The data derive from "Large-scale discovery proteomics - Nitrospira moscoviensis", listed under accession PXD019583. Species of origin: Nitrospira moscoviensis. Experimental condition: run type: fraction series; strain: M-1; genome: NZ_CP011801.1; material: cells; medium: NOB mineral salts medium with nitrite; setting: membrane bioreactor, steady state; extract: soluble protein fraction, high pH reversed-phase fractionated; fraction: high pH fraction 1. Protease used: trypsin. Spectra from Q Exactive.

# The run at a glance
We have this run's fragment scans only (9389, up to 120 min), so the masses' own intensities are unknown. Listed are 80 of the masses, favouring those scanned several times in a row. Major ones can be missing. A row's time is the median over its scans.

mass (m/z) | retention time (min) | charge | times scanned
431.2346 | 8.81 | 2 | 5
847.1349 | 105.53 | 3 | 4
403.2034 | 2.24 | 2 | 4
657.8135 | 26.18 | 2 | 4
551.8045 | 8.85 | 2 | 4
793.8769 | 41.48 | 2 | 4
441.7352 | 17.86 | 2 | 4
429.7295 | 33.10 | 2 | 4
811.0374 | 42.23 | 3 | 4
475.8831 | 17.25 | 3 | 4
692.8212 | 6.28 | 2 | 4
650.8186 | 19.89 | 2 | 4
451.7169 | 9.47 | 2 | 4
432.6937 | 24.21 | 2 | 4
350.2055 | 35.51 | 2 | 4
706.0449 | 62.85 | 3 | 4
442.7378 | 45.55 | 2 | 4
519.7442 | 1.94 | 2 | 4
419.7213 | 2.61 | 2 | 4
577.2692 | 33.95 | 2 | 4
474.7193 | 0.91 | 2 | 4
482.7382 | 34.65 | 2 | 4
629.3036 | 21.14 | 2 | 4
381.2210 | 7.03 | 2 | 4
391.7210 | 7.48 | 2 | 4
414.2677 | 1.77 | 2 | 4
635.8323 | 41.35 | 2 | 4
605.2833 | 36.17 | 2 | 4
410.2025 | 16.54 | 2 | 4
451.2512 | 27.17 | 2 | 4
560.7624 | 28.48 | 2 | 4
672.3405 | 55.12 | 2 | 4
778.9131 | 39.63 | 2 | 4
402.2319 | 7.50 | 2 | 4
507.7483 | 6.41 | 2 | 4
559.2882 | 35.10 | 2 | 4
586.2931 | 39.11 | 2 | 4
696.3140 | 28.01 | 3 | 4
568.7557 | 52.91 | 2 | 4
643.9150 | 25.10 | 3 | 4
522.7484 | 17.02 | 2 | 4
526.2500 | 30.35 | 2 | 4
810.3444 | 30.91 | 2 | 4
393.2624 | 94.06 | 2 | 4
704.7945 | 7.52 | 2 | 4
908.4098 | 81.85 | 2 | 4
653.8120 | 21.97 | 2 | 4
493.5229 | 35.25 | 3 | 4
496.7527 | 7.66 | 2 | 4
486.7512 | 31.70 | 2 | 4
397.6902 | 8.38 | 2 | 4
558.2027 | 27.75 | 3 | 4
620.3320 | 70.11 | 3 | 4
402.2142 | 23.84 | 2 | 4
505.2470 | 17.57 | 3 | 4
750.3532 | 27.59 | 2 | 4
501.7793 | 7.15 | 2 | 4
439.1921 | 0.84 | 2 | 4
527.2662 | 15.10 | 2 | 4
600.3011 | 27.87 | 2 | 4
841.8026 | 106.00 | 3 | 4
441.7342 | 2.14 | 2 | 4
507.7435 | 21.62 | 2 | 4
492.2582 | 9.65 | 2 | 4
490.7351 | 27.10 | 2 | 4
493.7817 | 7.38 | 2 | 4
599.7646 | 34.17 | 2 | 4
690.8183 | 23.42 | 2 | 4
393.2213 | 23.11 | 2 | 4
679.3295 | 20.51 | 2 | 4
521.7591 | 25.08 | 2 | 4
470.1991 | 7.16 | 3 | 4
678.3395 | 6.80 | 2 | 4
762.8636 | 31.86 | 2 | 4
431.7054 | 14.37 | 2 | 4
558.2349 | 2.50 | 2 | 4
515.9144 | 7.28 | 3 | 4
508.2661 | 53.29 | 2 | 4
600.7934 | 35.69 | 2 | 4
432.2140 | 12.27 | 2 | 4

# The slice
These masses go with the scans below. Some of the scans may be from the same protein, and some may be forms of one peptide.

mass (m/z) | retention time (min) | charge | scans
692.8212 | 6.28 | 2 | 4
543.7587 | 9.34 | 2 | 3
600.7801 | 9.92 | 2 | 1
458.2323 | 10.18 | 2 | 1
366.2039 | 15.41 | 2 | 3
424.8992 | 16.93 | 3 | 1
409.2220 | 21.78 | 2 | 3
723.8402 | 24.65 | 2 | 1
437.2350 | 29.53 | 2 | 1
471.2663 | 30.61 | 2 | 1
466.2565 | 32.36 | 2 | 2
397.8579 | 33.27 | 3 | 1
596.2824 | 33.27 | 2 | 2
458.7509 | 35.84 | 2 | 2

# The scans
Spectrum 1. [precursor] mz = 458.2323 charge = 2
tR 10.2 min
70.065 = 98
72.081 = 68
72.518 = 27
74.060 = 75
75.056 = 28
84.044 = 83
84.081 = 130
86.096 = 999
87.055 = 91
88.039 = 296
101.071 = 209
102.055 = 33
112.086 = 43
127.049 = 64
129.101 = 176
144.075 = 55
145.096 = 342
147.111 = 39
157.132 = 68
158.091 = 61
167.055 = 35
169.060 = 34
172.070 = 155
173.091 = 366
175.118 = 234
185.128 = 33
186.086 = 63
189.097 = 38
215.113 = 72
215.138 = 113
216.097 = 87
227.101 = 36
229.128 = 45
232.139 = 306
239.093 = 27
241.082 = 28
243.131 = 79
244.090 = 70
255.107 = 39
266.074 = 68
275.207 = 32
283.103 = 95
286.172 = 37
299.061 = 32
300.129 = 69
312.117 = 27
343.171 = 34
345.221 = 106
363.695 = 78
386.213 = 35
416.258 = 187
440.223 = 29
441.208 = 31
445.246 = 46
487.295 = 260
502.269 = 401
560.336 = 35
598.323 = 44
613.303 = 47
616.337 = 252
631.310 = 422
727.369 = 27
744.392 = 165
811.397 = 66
Annotated peaks: 86.096 -> imm. L/I; 232.139 -> y2; 487.295 -> y5; 616.337 -> y6; 175.118 -> y1; 101.071 -> imm. Q; 416.258 -> y4; 744.392 -> y7; 172.070 -> b2; 345.221 -> y3; 283.103 -> b3-NH3; 87.055 -> a1; 84.044 -> imm. E-H2O; 363.695 -> y7-H2O^2+; 215.113 -> y2-NH3; 300.129 -> b3; 157.132 -> int. AL-CO; 186.086 -> int. GQ; 158.091 -> y1-NH3; 144.075 -> a2; 598.323 -> y6-H2O; 112.086 -> imm. R-NH3; 102.055 -> imm. E; 185.128 -> int. AL; 727.369 -> y7-NH3
Match: NGQEAALGR, very high, 99%
Source protein: Chromosome partition protein Smc (smc, A0A0K2G869)
Apparently also in the isolation window: TAIEGGAAAR (2+), giving 173.091 -> b2; 286.172 -> b3; 445.246 -> y5; 502.269 -> y6; 631.310 -> y7

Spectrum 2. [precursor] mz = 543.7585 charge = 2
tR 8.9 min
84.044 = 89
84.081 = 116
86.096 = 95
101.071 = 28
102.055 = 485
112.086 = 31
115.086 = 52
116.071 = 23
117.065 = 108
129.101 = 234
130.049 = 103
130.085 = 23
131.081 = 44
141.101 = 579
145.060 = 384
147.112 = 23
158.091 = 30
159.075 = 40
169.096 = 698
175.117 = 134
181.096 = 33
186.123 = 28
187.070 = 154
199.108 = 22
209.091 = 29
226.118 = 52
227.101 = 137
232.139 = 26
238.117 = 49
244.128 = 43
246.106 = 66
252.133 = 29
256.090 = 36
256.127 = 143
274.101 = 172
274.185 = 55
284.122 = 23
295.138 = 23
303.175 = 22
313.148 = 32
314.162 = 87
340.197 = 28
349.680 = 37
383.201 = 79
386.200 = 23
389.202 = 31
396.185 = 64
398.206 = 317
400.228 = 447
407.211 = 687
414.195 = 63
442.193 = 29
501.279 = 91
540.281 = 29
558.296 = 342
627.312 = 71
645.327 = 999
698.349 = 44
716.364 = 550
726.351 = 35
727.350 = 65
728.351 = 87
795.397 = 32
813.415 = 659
Annotated peaks: 645.327 -> y7; 169.096 -> int. PA; 407.211 -> y9^2+; 813.415 -> y9; 141.101 -> int. PA-CO; 716.364 -> y8; 102.055 -> imm. E; 400.228 -> y4; 145.060 -> b2; 558.296 -> y6; 398.206 -> y9-H2O^2+; 274.101 -> b3; 187.070 -> int. GE; 256.127 -> int. PAS; 227.101 -> int. EP; 175.117 -> y1; 117.065 -> a2; 501.279 -> y5; 84.044 -> imm. E-H2O; 314.162 -> y7-H2O^2+; 383.201 -> y4-NH3; 627.312 -> y7-H2O; 246.106 -> a3; 414.195 -> a5; 226.118 -> int. PAG; 238.117 -> int. PAS-H2O; 698.349 -> y8-H2O; 131.081 -> int. AS-CO; 159.075 -> int. AS; 349.680 -> y8-H2O^2+; 256.090 -> b3-H2O; 181.096 -> int. TP-H2O; 313.148 -> int. PASG; 112.086 -> imm. R-NH3; 158.091 -> y1-NH3; 209.091 -> int. EP-H2O; 442.193 -> b5; 540.281 -> y6-H2O; 232.139 -> y2; 284.122 -> int. GEP; 303.175 -> y3; 199.108 -> int. TP
Match: SGEPASGTPAGR, very high, 99%
Source protein: Uncharacterized protein (NITMOv2_4476, A0A0K2GIT2)

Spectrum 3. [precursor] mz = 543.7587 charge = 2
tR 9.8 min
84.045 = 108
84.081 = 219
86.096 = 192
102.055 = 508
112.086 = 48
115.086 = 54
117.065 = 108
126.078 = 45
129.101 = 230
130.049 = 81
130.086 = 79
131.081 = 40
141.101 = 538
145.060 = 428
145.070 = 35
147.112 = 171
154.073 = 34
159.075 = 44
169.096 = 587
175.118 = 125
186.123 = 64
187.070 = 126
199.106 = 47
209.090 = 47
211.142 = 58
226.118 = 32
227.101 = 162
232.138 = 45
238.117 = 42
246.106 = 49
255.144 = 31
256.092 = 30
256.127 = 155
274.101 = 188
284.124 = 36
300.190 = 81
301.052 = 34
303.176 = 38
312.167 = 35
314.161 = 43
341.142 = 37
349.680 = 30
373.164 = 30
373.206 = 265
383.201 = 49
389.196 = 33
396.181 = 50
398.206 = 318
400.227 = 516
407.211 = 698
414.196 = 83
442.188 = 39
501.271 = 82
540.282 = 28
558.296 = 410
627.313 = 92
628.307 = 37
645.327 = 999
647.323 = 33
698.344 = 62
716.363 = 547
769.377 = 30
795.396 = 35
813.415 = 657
Same precursor as scan 2. Recurring here: that scan's y3, y4, y5, y6, y7, y8, y9 and y9^2+.
Annotated peaks: 645.327 -> y7; 407.211 -> y9^2+; 813.415 -> y9; 169.096 -> int. PA; 716.363 -> y8; 141.101 -> int. PA-CO; 400.227 -> y4; 102.055 -> imm. E; 145.060 -> b2; 558.296 -> y6; 398.206 -> y9-H2O^2+; 274.101 -> b3; 227.101 -> int. EP; 256.127 -> int. PAS; 187.070 -> int. GE; 175.118 -> y1; 84.045 -> imm. E-H2O; 117.065 -> a2; 627.313 -> y7-H2O; 414.196 -> a5; 501.271 -> y5; 246.106 -> a3; 383.201 -> y4-NH3; 112.086 -> imm. R-NH3; 209.090 -> int. EP-H2O; 199.106 -> int. TP; 232.138 -> y2; 159.075 -> int. AS; 314.161 -> y7-H2O^2+; 238.117 -> int. PAS-H2O; 131.081 -> int. AS-CO; 442.188 -> b5; 303.176 -> y3; 284.124 -> int. GEP; 226.118 -> int. PAG; 349.680 -> y8-H2O^2+; 256.092 -> b3-H2O; 540.282 -> y6-H2O
Match: SGEPASGTPAGR, very high, 99%
Source protein: Uncharacterized protein (NITMOv2_4476, A0A0K2GIT2)

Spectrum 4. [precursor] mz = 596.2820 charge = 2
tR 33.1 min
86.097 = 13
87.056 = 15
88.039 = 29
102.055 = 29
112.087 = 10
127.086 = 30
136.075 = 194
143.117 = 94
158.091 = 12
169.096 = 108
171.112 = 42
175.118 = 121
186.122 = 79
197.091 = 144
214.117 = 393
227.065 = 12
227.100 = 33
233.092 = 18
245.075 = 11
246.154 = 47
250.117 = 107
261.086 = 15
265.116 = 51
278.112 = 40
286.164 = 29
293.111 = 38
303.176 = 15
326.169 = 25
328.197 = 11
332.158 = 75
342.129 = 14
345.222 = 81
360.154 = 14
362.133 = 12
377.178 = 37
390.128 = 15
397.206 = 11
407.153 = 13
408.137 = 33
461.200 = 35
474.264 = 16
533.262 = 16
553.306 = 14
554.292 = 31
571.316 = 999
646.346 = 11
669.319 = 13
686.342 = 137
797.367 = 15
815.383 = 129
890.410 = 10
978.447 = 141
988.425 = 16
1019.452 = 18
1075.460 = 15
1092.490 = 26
Annotated peaks: 571.316 -> y5; 214.117 -> b2; 136.075 -> imm. Y; 197.091 -> b2-NH3; 978.447 -> y8; 686.342 -> y6; 815.383 -> y7; 175.118 -> y1; 250.117 -> int. NY-CO; 143.117 -> int. VA-CO; 345.222 -> y3; 186.122 -> a2; 265.116 -> int. YE-CO; 246.154 -> y2; 171.112 -> int. VA; 278.112 -> int. NY; 293.111 -> int. YE; 377.178 -> b3; 227.100 -> int. PE; 408.137 -> int. YED; 554.292 -> y5-NH3; 286.164 -> y5^2+; 102.055 -> imm. E; 88.039 -> imm. D; 1092.490 -> y9; 326.169 -> int. PEV; 474.264 -> y4; 390.128 -> int. YED-H2O; 87.056 -> imm. N; 797.367 -> y7-H2O; 1075.460 -> y9-NH3; 360.154 -> b3-NH3; 553.306 -> y5-H2O; 342.129 -> int. EDP; 669.319 -> y6-NH3; 407.153 -> int. NYE; 158.091 -> y1-NH3; 227.065 -> int. ED-H2O; 328.197 -> y3-NH3; 245.075 -> int. ED; 397.206 -> int. PEVA; 112.087 -> imm. R-NH3
Match: VNYEDPEVAR, very high, 99%
Source protein: Transcription termination factor Rho (rho, A0A0K2G8R5)

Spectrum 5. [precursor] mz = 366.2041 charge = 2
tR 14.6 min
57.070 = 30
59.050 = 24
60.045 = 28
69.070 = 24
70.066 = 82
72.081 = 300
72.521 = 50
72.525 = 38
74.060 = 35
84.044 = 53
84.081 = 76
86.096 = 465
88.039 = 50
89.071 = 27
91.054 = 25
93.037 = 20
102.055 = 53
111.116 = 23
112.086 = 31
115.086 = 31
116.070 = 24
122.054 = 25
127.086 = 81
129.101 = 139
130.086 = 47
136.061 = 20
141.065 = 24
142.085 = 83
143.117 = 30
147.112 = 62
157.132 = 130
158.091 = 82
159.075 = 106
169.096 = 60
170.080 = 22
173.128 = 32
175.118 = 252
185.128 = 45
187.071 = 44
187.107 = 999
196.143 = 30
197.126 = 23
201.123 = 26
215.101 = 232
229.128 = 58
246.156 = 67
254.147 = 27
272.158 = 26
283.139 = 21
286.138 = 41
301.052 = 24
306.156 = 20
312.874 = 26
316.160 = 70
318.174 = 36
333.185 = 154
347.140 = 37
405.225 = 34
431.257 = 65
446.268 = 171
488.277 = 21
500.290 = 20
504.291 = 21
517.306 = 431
Annotated peaks: 187.107 -> a2; 86.096 -> imm. L/I; 517.306 -> y5; 72.081 -> imm. V; 175.118 -> y1; 215.101 -> b2; 446.268 -> y4; 333.185 -> y3; 157.132 -> int. AI-CO; 159.075 -> int. SA; 158.091 -> y1-NH3; 316.160 -> y3-NH3; 246.156 -> y2; 229.128 -> y2-NH3; 88.039 -> a1; 185.128 -> int. AI; 286.138 -> b3; 173.128 -> int. IS-CO; 112.086 -> imm. R-NH3; 60.045 -> imm. S; 254.147 -> int. AIS-H2O; 201.123 -> int. IS; 272.158 -> int. AIS; 141.065 -> int. SA-H2O
Match: DVAISAR, very high, 98%
Source protein: Hydrogenase maturation protein (hypE, A0A088NNR9)

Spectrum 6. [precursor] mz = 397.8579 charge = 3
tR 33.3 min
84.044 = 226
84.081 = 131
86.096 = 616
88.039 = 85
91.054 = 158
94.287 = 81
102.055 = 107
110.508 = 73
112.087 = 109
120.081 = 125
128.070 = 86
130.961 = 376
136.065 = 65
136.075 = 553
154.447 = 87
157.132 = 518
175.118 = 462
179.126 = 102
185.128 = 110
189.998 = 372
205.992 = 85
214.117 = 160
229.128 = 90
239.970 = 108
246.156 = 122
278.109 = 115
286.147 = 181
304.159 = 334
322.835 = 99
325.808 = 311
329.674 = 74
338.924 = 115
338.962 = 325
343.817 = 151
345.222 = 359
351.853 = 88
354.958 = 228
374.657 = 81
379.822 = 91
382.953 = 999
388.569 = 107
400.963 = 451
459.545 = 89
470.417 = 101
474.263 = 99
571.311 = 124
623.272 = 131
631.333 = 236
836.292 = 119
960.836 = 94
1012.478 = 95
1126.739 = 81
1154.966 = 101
Same neutral mass as scan 4, at another charge and at about the same time. Shared peaks include scan 4's b2, y1, y2, y3, y4 and y5.
Annotated peaks: 136.075 -> imm. Y; 175.118 -> y1; 345.222 -> y3; 84.044 -> imm. E-H2O; 214.117 -> b2; 571.311 -> y5; 246.156 -> y2; 112.087 -> imm. R-NH3; 102.055 -> imm. E; 474.263 -> y4; 229.128 -> y2-NH3; 88.039 -> imm. D
Match: VNYEDPEVAR, very high, 99%
Source protein: Transcription termination factor Rho (rho, A0A0K2G8R5)

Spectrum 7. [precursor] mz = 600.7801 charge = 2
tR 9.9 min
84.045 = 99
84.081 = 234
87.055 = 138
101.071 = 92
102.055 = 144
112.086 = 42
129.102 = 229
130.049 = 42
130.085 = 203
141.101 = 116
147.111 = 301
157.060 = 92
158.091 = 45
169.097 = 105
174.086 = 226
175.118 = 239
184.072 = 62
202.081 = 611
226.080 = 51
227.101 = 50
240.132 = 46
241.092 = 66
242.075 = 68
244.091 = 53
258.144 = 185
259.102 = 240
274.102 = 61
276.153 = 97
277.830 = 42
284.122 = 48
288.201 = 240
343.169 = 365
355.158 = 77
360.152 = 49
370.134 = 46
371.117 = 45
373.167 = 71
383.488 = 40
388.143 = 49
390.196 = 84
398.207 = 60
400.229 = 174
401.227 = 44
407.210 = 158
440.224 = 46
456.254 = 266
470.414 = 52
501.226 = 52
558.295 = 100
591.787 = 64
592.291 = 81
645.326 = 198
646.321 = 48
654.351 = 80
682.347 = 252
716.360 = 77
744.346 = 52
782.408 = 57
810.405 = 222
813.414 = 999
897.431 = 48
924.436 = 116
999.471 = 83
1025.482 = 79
Against scan 3, this peptide measures about 114.04 Da heavier. Shared peaks include scan 3's y1, y4, y6, y7, y8, y9 and y9^2+. Shifted by that mass: that scan's b2 to 259.102 (b3 here), b3 to 388.143 (b4 here).
Annotated peaks: 813.414 -> y9; 202.081 -> b2; 259.102 -> b3; 175.118 -> y1; 174.086 -> a2; 645.326 -> y7; 400.229 -> y4; 407.210 -> y9^2+; 102.055 -> imm. E; 87.055 -> a1; 141.101 -> int. PA-CO; 169.097 -> int. PA; 558.295 -> y6; 84.045 -> imm. E-H2O; 999.471 -> y11; 716.360 -> y8; 355.158 -> int. GEPA; 242.075 -> b3-NH3; 241.092 -> b3-H2O; 184.072 -> b2-H2O; 274.102 -> int. SGE; 398.207 -> y9-H2O^2+; 227.101 -> int. EP; 360.152 -> a4; 388.143 -> b4; 284.122 -> int. GEP; 370.134 -> b4-H2O; 158.091 -> y1-NH3; 371.117 -> b4-NH3; 112.086 -> imm. R-NH3
Match: NSGEPASGTPAGR, very high, 99%
Source protein: Uncharacterized protein (NITMOv2_4476, A0A0K2GIT2)

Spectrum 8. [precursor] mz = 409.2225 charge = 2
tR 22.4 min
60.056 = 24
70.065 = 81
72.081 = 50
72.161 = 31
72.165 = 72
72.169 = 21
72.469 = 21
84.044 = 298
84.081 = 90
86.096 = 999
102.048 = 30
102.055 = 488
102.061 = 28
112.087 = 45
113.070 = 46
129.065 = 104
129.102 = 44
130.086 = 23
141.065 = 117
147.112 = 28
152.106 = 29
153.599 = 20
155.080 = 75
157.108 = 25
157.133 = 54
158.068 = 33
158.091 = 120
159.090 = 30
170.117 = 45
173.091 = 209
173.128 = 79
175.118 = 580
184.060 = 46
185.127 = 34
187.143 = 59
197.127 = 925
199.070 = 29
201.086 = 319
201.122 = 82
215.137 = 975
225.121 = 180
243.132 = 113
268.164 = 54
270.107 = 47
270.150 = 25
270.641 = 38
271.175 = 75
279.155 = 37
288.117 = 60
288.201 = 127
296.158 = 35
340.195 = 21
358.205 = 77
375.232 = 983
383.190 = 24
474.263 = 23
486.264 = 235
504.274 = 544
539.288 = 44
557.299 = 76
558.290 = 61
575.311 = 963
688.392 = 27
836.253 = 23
Annotated peaks: 86.096 -> imm. L/I; 375.232 -> y3; 215.137 -> a2; 575.311 -> y5; 175.118 -> y1; 504.274 -> y4; 102.055 -> a1; 201.086 -> int. AE; 84.044 -> imm. E-H2O; 486.264 -> y4-H2O; 173.091 -> int. AE-CO; 225.121 -> b2-H2O; 288.201 -> y2; 158.091 -> y1-NH3; 243.132 -> b2; 201.122 -> int. SL; 173.128 -> int. SL-CO; 358.205 -> y3-NH3; 557.299 -> y5-H2O; 271.175 -> y2-NH3; 558.290 -> y5-NH3; 288.117 -> int. AES; 157.133 -> int. LA-CO; 270.107 -> int. AES-H2O; 112.087 -> imm. R-NH3; 279.155 -> y5-H2O^2+; 296.158 -> b3-H2O; 185.127 -> int. LA; 688.392 -> y6; 157.108 -> y1-H2O
Match: ELAESLR, very high, 99%
Source protein: Chromosome partition protein Smc (smc, A0A0K2G869)

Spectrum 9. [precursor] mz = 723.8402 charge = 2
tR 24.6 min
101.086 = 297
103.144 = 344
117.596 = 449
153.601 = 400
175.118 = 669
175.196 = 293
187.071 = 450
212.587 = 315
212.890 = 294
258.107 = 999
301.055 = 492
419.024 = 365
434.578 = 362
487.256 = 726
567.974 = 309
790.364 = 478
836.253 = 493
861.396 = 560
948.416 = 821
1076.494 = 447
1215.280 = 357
Annotated peaks: 258.107 -> b3; 948.416 -> y10; 487.256 -> y5; 175.118 -> y1; 861.396 -> y9; 790.364 -> y8; 187.071 -> b2; 1076.494 -> y11
Match: ADALQSASSEPAGSR, very high, 99%
Source protein: Uncharacterized protein (NITMOv2_0830, A0A0K2G8J5)

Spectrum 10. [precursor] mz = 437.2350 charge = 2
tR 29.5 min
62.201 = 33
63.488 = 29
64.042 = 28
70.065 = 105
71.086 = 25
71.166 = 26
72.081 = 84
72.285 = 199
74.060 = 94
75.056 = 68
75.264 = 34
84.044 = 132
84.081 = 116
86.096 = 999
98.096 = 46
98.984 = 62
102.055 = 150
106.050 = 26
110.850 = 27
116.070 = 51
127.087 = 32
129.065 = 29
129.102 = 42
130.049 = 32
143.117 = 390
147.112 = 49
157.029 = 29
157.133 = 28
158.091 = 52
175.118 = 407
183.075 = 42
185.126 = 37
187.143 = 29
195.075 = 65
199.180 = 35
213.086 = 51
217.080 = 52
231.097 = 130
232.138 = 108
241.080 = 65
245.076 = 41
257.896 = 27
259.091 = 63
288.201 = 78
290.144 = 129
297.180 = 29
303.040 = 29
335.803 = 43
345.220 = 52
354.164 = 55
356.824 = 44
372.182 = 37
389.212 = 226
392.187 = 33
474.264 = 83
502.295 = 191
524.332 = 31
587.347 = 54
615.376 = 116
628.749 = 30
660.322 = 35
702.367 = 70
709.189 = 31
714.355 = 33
Annotated peaks: 86.096 -> imm. L/I; 175.118 -> y1; 389.212 -> y3; 502.295 -> y4; 102.055 -> a1; 84.044 -> imm. E-H2O; 231.097 -> a2; 290.144 -> y2; 615.376 -> y5; 72.081 -> imm. V; 241.080 -> b2-H2O; 259.091 -> b2; 354.164 -> b3-H2O; 158.091 -> y1-NH3; 372.182 -> y3-NH3
Match: EELLVDR, very high, 99%
Source protein: Transcription termination factor Rho (rho, A0A0K2G8R5)

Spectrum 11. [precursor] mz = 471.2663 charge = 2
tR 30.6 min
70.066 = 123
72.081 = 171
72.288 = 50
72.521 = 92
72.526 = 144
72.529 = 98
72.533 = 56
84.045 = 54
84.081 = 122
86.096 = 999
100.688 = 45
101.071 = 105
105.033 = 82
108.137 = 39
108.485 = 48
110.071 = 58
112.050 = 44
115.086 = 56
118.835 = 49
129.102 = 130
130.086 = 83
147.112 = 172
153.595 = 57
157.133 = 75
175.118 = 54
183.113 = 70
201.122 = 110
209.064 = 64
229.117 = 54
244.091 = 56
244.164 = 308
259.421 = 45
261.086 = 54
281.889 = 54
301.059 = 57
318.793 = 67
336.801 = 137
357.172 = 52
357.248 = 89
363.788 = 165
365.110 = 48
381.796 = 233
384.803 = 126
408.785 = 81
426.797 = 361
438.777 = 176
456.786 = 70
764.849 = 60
Annotated peaks: 86.096 -> imm. L/I; 244.164 -> y2; 147.112 -> y1; 72.081 -> imm. V; 129.102 -> y1-H2O; 70.066 -> imm. P; 84.081 -> imm. K-NH3; 201.122 -> a2; 101.071 -> imm. Q; 357.248 -> y3; 130.086 -> y1-NH3; 229.117 -> b2; 84.045 -> imm. E-H2O; 357.172 -> b3
Match: LDQEVLPK, high, 95%
Source protein: Isoprenyl transferase (ispU, A0A0K2GA60)

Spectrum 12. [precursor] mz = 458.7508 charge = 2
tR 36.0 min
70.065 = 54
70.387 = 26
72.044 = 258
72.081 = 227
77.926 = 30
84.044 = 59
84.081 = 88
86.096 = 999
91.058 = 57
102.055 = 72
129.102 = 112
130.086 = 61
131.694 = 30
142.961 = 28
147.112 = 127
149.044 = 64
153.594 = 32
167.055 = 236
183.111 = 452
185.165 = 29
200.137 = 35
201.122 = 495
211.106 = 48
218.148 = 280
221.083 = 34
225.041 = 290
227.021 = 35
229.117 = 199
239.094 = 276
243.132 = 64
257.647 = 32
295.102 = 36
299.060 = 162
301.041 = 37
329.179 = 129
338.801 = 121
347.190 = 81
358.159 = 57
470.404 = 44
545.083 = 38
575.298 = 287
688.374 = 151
Annotated peaks: 86.096 -> imm. L/I; 201.122 -> a2; 575.298 -> y5; 218.148 -> y2; 72.081 -> imm. V; 229.117 -> b2; 688.374 -> y6; 329.179 -> y3-H2O; 147.112 -> y1; 129.102 -> y1-H2O; 84.081 -> imm. K-NH3; 347.190 -> y3; 102.055 -> a1; 243.132 -> int. LE; 130.086 -> y1-NH3; 84.044 -> imm. E-H2O; 358.159 -> int. DLE; 211.106 -> b2-H2O; 200.137 -> y2-H2O
Match: EVLDLEAK, very high, 99%
Source protein: Chromosome partition protein Smc (smc, A0A0K2G869)

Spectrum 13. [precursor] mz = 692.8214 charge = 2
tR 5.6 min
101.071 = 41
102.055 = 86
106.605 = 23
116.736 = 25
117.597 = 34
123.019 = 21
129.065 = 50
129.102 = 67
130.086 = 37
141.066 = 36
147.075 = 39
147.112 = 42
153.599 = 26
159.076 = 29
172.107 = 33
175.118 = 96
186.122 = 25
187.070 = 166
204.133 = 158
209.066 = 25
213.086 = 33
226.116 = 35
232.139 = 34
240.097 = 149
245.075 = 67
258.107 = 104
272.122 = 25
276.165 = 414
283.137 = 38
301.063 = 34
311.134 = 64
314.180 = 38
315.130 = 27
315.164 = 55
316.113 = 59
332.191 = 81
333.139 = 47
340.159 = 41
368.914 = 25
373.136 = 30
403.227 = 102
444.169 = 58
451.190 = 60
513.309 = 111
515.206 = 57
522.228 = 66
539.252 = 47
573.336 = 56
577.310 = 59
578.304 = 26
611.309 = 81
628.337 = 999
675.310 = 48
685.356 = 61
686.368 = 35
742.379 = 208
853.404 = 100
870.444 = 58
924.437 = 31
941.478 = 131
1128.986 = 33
Annotated peaks: 628.337 -> y6; 742.379 -> y8; 187.070 -> b2; 204.133 -> y2; 240.097 -> int. EQ-H2O; 941.478 -> y10; 258.107 -> int. EQ; 403.227 -> y4; 853.404 -> y9-NH3; 102.055 -> imm. E; 332.191 -> y3; 611.309 -> y6-NH3; 129.102 -> y1-H2O; 245.075 -> int. DE; 685.356 -> y7; 316.113 -> b3; 444.169 -> b4; 870.444 -> y9; 515.206 -> b5; 315.164 -> y3-NH3; 147.112 -> y1; 101.071 -> imm. Q; 340.159 -> int. QGGP; 314.180 -> y3-H2O; 283.137 -> int. GPQ; 130.086 -> y1-NH3; 226.116 -> int. PQ; 373.136 -> int. DEQ; 159.076 -> a2; 186.122 -> y2-H2O
Match: ADEQAQGGPQAQGK, very high, 99%
Source protein: Iron-sulfur cluster carrier protein (mrp, A0A0K2GD16)

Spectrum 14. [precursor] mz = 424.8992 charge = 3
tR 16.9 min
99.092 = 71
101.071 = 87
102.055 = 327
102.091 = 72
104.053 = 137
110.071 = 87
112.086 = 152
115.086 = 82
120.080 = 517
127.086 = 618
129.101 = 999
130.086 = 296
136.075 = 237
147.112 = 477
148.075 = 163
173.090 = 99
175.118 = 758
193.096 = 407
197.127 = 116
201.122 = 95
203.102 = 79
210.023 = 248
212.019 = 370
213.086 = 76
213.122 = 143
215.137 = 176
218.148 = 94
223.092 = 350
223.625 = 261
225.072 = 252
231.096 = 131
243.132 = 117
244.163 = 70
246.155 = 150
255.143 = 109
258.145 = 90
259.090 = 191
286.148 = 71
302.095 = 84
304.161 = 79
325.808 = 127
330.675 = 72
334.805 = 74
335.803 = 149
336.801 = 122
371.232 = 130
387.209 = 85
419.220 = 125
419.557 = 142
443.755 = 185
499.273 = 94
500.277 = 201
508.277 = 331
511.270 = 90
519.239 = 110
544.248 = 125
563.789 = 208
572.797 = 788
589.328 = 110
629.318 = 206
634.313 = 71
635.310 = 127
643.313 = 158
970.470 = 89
Annotated peaks: 572.797 -> y9^2+; 175.118 -> y1; 508.277 -> y8^2+; 102.055 -> imm. E; 223.625 -> y3^2+; 563.789 -> y9-H2O^2+; 500.277 -> b4; 443.755 -> y7^2+; 643.313 -> y5-NH3; 112.086 -> imm. R-NH3; 419.557 -> precursor-NH3^3+ iso1; 419.220 -> precursor-NH3^3+; 544.248 -> y4-NH3; 499.273 -> y8-H2O^2+; 258.145 -> b2; 387.209 -> y6^2+; 330.675 -> y5^2+
Match: KEELLVDRDR, very high, 99%
Source protein: Transcription termination factor Rho (rho, A0A0K2G8R5)

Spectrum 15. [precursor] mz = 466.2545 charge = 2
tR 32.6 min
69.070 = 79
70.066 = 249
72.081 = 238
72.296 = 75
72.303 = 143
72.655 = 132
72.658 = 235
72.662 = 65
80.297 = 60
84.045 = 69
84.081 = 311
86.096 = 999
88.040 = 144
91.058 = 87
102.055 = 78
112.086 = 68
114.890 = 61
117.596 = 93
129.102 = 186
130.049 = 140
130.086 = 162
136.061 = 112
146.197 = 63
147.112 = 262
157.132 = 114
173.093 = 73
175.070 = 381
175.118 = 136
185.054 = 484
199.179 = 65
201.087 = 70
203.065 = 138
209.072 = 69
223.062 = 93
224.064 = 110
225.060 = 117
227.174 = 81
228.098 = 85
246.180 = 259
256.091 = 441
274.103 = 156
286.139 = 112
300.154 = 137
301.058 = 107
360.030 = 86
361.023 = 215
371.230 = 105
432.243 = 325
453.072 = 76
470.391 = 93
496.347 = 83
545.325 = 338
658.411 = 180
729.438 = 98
Annotated peaks: 86.096 -> imm. L/I; 185.054 -> b2-H2O; 256.091 -> b3-H2O; 175.070 -> a2; 545.325 -> y5; 432.243 -> y4; 84.081 -> imm. K-NH3; 147.112 -> y1; 246.180 -> y2; 72.081 -> imm. V; 129.102 -> y1-H2O; 658.411 -> y6; 130.086 -> y1-NH3; 274.103 -> b3; 88.040 -> a1; 203.065 -> b2; 300.154 -> int. IGE; 286.139 -> int. GEV; 729.438 -> y7; 227.174 -> int. II; 102.055 -> imm. E; 84.045 -> imm. E-H2O; 199.179 -> int. II-CO
Match: DSAIIGEVK, very high, 99%
Source protein: Hydrogenase maturation protein (hypE, A0A088NNR9)

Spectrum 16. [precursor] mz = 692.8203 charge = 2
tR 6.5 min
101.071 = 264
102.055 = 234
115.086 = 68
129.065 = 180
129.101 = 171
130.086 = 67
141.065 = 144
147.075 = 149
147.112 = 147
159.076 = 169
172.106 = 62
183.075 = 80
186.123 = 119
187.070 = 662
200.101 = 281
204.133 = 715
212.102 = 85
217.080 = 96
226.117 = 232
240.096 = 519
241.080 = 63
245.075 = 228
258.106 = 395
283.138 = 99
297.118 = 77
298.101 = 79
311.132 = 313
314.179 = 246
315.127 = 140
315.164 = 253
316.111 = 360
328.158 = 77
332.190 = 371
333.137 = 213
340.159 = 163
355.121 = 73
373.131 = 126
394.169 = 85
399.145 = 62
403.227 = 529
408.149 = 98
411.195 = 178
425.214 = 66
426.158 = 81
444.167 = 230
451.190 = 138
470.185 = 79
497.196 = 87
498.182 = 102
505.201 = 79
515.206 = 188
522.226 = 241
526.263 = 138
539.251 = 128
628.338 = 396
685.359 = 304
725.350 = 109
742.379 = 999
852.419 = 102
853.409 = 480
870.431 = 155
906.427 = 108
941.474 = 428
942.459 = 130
Same precursor as scan 13. Shared peaks include scan 13's y2, y3, y4, y6, y7, y8, y9 and y10.
Annotated peaks: 742.379 -> y8; 204.133 -> y2; 187.070 -> b2; 403.227 -> y4; 240.096 -> int. EQ-H2O; 853.409 -> y9-NH3; 941.474 -> y10; 628.338 -> y6; 258.106 -> int. EQ; 332.190 -> y3; 316.111 -> b3; 685.359 -> y7; 200.101 -> int. QA; 101.071 -> imm. Q; 315.164 -> y3-NH3; 314.179 -> y3-H2O; 102.055 -> imm. E; 226.117 -> int. PQ; 444.167 -> b4; 245.075 -> int. DE; 515.206 -> b5; 129.101 -> y1-H2O; 159.076 -> a2; 340.159 -> int. QGGP; 870.431 -> y9; 147.112 -> y1; 373.131 -> int. DEQ; 186.123 -> y2-H2O; 725.350 -> y8-NH3; 498.182 -> b5-NH3; 283.138 -> int. GPQ; 217.080 -> int. DE-CO; 497.196 -> b5-H2O; 212.102 -> int. GGP; 426.158 -> b4-H2O; 298.101 -> b3-H2O; 328.158 -> int. QAQ; 355.121 -> int. DEQ-H2O; 130.086 -> y1-NH3; 425.214 -> int. PQAQ; 172.106 -> int. QA-CO
Match: ADEQAQGGPQAQGK, very high, 99%
Source protein: Iron-sulfur cluster carrier protein (mrp, A0A0K2GD16)

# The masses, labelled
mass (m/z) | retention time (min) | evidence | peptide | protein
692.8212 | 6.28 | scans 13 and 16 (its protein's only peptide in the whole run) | ADEQAQGGPQAQGK | mrp (rests on one peptide)
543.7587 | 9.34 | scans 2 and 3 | SGEPASGTPAGR | Uncharacterized protein (A0A0K2GIT2)
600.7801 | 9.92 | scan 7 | NSGEPASGTPAGR | Uncharacterized protein (A0A0K2GIT2)
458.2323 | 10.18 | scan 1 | NGQEAALGR | smc
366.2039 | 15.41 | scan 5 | DVAISAR | hypE
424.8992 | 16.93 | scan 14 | KEELLVDRDR | rho
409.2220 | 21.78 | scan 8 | ELAESLR | smc
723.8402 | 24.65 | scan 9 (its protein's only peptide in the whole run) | ADALQSASSEPAGSR | Uncharacterized protein (A0A0K2G8J5) (rests on one peptide)
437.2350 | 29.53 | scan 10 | EELLVDR | rho
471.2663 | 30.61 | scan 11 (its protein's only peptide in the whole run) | LDQEVLPK | ispU (rests on one peptide)
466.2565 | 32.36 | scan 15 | DSAIIGEVK | hypE
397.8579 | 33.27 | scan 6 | VNYEDPEVAR | rho
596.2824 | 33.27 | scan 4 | VNYEDPEVAR | rho
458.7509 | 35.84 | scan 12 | EVLDLEAK | smc

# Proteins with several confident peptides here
- Scans 1, 8 and 12: 3 peptides of Chromosome partition protein Smc (smc, A0A0K2G869). These scans cover residues 695-702, 733-739 and 802-810 of its 1228 residues.
- Scans 2, 3 and 7: 2 peptides of Uncharacterized protein (NITMOv2_4476, A0A0K2GIT2). These scans cover residues 77-89 of its 169 residues.
- Scans 4, 6, 10 and 14: 3 peptides of Transcription termination factor Rho (rho, A0A0K2G8R5). These scans cover residues 127-136 and 372-381 of its 423 residues.
- Scans 5 and 15: 2 peptides of Hydrogenase maturation protein (hypE, A0A088NNR9). These scans cover residues 183-189 and 327-335 of its 366 residues.